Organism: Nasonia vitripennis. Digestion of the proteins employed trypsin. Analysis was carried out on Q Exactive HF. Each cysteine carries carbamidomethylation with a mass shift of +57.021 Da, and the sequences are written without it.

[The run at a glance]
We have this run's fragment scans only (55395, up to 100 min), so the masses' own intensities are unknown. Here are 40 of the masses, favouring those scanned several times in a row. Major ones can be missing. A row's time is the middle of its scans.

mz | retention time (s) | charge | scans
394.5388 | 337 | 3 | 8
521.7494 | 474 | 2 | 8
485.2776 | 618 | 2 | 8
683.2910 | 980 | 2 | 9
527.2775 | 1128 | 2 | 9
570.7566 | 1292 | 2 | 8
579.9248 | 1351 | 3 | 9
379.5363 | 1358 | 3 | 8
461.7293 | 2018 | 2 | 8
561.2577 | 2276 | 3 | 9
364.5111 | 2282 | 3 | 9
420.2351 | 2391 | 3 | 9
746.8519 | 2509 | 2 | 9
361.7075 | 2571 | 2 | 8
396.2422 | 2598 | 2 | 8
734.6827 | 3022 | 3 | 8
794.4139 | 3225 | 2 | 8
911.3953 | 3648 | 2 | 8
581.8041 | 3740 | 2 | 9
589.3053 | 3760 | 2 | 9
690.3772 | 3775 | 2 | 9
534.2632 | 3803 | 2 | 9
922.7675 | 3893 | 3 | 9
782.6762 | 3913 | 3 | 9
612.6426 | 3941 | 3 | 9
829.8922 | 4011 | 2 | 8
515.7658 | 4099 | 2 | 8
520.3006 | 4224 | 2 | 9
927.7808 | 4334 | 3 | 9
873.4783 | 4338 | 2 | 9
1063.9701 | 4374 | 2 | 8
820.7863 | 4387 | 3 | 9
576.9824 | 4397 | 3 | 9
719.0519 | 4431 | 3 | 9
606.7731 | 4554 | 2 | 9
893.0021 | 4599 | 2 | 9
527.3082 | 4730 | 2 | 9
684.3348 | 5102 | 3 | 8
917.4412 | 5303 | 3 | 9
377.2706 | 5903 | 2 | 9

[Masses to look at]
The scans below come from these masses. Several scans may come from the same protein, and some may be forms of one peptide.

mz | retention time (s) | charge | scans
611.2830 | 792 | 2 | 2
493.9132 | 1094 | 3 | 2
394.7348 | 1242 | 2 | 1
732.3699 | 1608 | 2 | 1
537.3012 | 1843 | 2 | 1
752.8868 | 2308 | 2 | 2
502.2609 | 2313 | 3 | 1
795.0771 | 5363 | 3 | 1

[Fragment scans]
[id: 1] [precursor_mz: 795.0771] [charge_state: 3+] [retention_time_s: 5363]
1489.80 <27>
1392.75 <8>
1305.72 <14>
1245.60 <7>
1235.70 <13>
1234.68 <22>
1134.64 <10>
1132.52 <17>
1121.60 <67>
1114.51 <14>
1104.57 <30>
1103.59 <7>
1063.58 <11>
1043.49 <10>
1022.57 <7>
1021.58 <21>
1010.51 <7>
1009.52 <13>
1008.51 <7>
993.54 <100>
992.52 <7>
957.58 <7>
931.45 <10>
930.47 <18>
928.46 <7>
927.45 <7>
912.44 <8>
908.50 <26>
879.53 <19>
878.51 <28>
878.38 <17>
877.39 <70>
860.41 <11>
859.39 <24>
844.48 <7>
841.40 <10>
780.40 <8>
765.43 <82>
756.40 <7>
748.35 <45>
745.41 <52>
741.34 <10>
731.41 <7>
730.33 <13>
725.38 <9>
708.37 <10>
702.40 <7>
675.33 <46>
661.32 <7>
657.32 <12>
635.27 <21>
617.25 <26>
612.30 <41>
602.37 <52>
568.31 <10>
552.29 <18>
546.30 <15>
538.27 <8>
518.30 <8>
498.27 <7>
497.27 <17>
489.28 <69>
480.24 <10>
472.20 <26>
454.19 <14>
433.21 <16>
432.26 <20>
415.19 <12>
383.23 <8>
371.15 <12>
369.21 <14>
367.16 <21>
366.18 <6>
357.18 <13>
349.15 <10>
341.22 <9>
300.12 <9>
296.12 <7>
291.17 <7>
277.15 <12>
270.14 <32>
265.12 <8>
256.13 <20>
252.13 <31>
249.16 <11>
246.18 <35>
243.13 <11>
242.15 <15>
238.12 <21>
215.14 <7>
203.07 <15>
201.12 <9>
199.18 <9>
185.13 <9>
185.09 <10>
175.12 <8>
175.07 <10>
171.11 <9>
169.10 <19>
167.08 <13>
Labelled peaks: nothing assigned
Interpretation: no reliable match

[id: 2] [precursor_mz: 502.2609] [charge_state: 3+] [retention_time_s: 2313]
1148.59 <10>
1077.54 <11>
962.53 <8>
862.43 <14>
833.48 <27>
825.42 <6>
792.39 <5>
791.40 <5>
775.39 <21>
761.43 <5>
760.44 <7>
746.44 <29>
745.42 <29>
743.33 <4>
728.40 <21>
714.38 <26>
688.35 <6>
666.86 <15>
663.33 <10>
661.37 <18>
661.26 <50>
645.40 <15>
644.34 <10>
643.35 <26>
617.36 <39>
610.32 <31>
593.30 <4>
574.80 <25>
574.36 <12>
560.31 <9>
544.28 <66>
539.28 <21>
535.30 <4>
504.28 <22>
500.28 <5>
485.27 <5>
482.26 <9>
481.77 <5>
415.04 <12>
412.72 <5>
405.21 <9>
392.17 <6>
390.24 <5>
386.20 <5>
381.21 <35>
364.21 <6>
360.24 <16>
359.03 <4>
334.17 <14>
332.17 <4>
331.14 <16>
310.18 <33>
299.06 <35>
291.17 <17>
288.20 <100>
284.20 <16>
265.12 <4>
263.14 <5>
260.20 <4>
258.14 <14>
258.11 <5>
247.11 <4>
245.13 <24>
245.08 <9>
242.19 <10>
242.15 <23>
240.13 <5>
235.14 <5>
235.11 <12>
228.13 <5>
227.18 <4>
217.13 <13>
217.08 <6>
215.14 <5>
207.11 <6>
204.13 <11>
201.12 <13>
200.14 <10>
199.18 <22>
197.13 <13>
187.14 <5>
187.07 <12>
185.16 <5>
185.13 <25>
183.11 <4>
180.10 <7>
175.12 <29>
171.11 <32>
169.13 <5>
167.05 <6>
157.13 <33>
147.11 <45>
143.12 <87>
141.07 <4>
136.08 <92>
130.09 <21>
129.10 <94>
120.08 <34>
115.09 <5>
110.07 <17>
Labelled peaks:
- 147.11: y(1)
- 310.18: y(2)
- 381.21: y(3)
- 544.28: y(4)
- 643.35: y(5)
- 714.38: y(6)
- 242.19: b(2)
- 663.33: b(5)
- 332.17: b(5)++
- 791.40: b(6)
- 862.43: b(7)
- 129.10: y(1)-H2O
- 130.09: y(1)-NH3
- 825.42: y(7)-NH3
- 334.17: int(AVY)
- 405.21: int(AVYA)
- 136.08: Y immonium
Interpretation: LKEYEQAVYAYK
Match confidence: 99%
Protein: Alpha-actinin, sarcomeric (A0A7M7QBT2)
Looks chimeric with: GILAADESTATIGKR, 3+, precursor 501.61. Ions: b(2) 171.11, y(1) 175.12, b(3) 284.20, y(3) 360.24, y(6) 645.40, y(8) 833.48, y(9) 962.53, y(11) 1148.59

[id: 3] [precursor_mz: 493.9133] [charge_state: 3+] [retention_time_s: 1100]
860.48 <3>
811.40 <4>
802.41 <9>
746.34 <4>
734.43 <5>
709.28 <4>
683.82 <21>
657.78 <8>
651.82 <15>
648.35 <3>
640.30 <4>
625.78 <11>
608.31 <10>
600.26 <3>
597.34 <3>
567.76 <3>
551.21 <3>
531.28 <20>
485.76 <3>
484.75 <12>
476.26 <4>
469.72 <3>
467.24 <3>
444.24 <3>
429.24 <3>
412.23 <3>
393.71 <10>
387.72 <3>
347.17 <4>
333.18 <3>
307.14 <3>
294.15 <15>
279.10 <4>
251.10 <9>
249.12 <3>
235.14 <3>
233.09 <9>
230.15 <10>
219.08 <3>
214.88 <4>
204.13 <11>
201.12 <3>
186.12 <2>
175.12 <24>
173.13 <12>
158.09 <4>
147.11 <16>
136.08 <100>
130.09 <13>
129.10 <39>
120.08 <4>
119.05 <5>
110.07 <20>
Labelled peaks:
- 147.11: y(1)
- 204.13: y(2)
- 333.18: y(3)
- 531.28: y(5)
- 640.30: y(11)++
- 683.82: y(12)++
- 201.12: b(2)
- 129.10: y(1)-H2O
- 130.09: y(1)-NH3
- 186.12: y(2)-H2O
- 608.31: y(11)-CH4SO++
- 651.82: y(12)-CH4SO++
- 173.13: a(2)
- 136.08: Y immonium
Interpretation: LSNRPAYM(ox)PTEGK
Match confidence: 99%
Protein: Alpha-actinin, sarcomeric (A0A7M7QBT2)

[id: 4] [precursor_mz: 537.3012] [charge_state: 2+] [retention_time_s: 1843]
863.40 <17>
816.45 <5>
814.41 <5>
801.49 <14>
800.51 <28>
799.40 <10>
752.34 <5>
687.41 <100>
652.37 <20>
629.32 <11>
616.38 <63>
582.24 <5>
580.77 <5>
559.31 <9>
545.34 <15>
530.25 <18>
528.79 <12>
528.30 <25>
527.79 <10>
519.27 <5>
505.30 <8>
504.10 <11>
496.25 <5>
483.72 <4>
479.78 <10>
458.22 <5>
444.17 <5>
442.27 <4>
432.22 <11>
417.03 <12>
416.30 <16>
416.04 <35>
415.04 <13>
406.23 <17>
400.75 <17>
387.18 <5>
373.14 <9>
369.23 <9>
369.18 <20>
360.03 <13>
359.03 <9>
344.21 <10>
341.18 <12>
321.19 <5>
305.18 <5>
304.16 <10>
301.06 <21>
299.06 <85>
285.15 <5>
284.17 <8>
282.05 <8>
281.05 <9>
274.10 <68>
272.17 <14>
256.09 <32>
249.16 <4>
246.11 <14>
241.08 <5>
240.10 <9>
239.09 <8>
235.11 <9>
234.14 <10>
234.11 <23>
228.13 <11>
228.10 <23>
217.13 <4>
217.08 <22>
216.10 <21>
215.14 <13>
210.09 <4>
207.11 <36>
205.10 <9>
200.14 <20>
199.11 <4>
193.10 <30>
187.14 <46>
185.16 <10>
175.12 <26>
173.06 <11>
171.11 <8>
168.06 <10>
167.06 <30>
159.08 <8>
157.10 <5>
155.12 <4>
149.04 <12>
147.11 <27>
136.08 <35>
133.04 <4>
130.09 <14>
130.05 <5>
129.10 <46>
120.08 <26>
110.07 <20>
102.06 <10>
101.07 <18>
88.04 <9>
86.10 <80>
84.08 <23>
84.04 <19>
Labelled peaks:
- 147.11: y(1)
- 416.30: y(3)
- 545.34: y(4)
- 616.38: y(5)
- 687.41: y(6)
- 344.21: y(6)++
- 400.75: y(7)++
- 479.78: y(9)++
- 173.06: b(2)
- 274.10: b(3)
- 387.18: b(4)
- 458.22: b(5)
- 129.10: y(1)-H2O
- 130.09: y(1)-NH3
- 442.27: y(8)-H2O++
- 256.09: b(3)-H2O
- 369.18: b(4)-H2O
- 88.04: a(1)
- 246.11: a(3)
- 528.30: p-H2O++
- 528.79: p-NH3++
- 84.04: E-H2O immonium
- 84.08: K-NH3 immonium
- 86.10: L/I immonium
- 102.06: E immonium
Interpretation: DGTLAAELRK
Match confidence: 99%
Protein: Alpha-actinin, sarcomeric (A0A7M7QBT2)

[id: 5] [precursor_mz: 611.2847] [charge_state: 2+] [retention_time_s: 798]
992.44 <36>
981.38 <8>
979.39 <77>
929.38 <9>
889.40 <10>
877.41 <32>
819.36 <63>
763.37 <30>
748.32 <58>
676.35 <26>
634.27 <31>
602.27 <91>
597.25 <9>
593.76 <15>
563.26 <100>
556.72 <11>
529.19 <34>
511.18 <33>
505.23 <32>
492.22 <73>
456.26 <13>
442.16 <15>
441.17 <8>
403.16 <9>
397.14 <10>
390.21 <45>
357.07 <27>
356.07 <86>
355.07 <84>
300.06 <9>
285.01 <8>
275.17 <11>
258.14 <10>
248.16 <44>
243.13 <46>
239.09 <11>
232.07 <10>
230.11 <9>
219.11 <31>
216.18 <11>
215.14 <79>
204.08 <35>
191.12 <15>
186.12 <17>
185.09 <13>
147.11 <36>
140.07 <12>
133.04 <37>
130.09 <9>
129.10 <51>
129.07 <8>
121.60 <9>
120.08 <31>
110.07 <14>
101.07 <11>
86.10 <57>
Labelled peaks:
- 147.11: y(1)
- 275.17: y(2)
- 492.22: y(4)
- 563.26: y(5)
- 676.35: y(6)
- 763.37: y(7)
- 992.44: y(9)
- 230.11: b(2)
- 129.10: y(1)-H2O
- 130.09: y(1)-NH3
- 258.14: y(2)-NH3
- 441.17: b(4)-H2O
- 442.16: b(4)-NH3
- 529.19: b(5)-NH3
- 929.38: b(9)-H2O
- 101.07: a(1)
- 602.27: p-H2O++
- 86.10: L/I immonium
- 133.04: C(cam) immonium
Interpretation: QTDNSLAGCQK
Match confidence: 90%
Protein: Alpha-actinin, sarcomeric (A0A7M7QBT2)
Looks chimeric with: LECANEDGTGR, 2+, precursor 611.26. Ions: b(2) 243.13, y(4) 390.21, b(3) 403.16, y(5) 505.23, y(7) 748.32, y(8) 819.36, y(9) 979.39

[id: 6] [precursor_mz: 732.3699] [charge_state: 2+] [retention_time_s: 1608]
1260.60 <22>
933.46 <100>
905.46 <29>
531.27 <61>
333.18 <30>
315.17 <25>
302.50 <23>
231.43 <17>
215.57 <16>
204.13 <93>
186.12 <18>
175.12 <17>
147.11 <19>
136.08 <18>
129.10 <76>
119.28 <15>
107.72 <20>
Relative to scan 3, this peptide measures about 15.99 Da lighter. Recurring here: that scan's y(1), y(2), y(3) and y(5).
Labelled peaks:
- 147.11: y(1)
- 204.13: y(2)
- 333.18: y(3)
- 531.27: y(5)
- 315.17: b(3)
- 933.46: b(8)
- 1260.60: b(11)
- 129.10: y(1)-H2O
- 186.12: y(2)-H2O
- 905.46: a(8)
- 136.08: Y immonium
Interpretation: LSNRPAYMPTEGK
Match confidence: 90%
Protein: Alpha-actinin, sarcomeric (A0A7M7QBT2)

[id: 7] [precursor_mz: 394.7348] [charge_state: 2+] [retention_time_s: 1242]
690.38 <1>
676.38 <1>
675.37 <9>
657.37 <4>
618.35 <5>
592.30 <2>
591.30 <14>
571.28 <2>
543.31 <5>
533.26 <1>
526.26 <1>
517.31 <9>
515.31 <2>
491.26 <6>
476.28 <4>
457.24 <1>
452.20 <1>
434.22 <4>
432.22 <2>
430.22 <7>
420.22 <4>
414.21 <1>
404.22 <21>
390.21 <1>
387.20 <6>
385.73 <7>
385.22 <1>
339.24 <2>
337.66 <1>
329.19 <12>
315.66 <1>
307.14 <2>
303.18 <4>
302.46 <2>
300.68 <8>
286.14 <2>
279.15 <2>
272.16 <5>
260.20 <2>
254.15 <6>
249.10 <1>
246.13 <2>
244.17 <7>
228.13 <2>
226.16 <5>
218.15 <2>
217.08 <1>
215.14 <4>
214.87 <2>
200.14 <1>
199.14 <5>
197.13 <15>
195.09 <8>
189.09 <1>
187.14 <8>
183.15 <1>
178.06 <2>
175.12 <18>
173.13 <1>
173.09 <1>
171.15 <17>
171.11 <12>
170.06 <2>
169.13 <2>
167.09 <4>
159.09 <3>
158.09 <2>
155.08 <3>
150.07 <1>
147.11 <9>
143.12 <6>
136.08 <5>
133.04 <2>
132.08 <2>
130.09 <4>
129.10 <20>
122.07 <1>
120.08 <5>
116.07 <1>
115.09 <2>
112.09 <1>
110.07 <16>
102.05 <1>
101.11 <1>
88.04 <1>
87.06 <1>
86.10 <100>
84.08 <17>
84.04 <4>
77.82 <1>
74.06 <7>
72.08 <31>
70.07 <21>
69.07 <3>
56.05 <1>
Labelled peaks:
- 175.12: y(1)
- 303.18: y(2)
- 404.22: y(3)
- 517.31: y(4)
- 618.35: y(5)
- 675.37: y(6)
- 171.11: b(2)
- 272.16: b(3)
- 158.09: y(1)-NH3
- 387.20: y(3)-NH3
- 300.68: y(5)-H2O++
- 657.37: y(6)-H2O
- 329.19: y(6)-H2O++
- 254.15: b(3)-H2O
- 143.12: a(2)
- 244.17: a(3)
- 385.73: p-H2O++
- 187.14: int(TL-CO)
- 197.13: int(TL-H2O)
- 215.14: int(TL)
- 74.06: T immonium
- 84.04: Q-NH3 immonium
- 86.10: L/I immonium
- 112.09: R-NH3 immonium
Interpretation: LGTLTQR
Match confidence: 99%
Protein: Alpha-actinin, sarcomeric (A0A7M7QBT2)

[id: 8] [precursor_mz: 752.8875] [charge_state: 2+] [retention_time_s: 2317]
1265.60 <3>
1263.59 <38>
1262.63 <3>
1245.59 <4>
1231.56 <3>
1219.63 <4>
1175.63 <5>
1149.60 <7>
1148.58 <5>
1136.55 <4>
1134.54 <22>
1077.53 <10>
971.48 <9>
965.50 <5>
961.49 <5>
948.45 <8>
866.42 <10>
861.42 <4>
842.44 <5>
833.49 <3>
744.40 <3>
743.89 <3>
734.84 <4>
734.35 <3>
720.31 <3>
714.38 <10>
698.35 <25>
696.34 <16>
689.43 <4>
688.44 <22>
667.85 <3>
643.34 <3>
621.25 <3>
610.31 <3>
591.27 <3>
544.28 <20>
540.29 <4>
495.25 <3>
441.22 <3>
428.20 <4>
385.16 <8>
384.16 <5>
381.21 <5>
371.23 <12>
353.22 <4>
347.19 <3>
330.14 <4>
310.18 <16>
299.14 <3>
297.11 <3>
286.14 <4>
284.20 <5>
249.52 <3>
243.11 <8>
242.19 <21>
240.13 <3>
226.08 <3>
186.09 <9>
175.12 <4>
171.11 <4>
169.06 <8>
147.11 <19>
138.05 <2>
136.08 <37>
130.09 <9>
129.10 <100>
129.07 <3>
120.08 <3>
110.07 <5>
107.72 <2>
The same neutral mass as scan 2, at another charge and at about the same time. The peaks in common include that scan's b(2), y(1), y(2), y(3), y(4), y(5) and y(6).
Labelled peaks:
- 147.11: y(1)
- 310.18: y(2)
- 381.21: y(3)
- 544.28: y(4)
- 643.34: y(5)
- 714.38: y(6)
- 842.44: y(7)
- 971.48: y(8)
- 1134.54: y(9)
- 1263.59: y(10)
- 696.34: y(11)++
- 242.19: b(2)
- 371.23: b(3)
- 961.49: b(8)
- 129.10: y(1)-H2O
- 130.09: y(1)-NH3
- 1245.59: y(10)-H2O
- 353.22: b(3)-H2O
- 743.89: p-H2O++
- 171.11: int(AV)
- 136.08: Y immonium
Interpretation: LKEYEQAVYAYK
Match confidence: 99%
Protein: Alpha-actinin, sarcomeric (A0A7M7QBT2)
Looks chimeric with: QNSPIVSSM(ox)VVAEK, 2+, precursor 752.89. Ions: b(2) 243.11, b(3) 330.14, y(3) 347.19, y(8) 866.42, y(9) 965.50, y(11) 1175.63

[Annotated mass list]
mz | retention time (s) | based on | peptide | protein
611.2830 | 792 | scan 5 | QTDNSLAGCQK | Alpha-actinin, sarcomeric (A0A7M7QBT2)
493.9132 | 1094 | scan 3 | LSNRPAYM(ox)PTEGK | Alpha-actinin, sarcomeric (A0A7M7QBT2)
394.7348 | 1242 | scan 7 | LGTLTQR | Alpha-actinin, sarcomeric (A0A7M7QBT2)
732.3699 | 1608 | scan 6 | LSNRPAYMPTEGK | Alpha-actinin, sarcomeric (A0A7M7QBT2)
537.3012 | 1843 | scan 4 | DGTLAAELRK | Alpha-actinin, sarcomeric (A0A7M7QBT2)
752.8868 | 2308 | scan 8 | LKEYEQAVYAYK | Alpha-actinin, sarcomeric (A0A7M7QBT2)
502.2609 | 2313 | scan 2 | LKEYEQAVYAYK | Alpha-actinin, sarcomeric (A0A7M7QBT2)
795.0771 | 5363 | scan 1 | unassigned | -

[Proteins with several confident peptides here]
- Scans 2, 3, 4, 5, 6, 7 and 8: 5 peptides of Alpha-actinin, sarcomeric (A0A7M7QBT2). These scans cover residues 300-310, 346-358, 485-491, 614-623 and 670-681 of its 891 residues.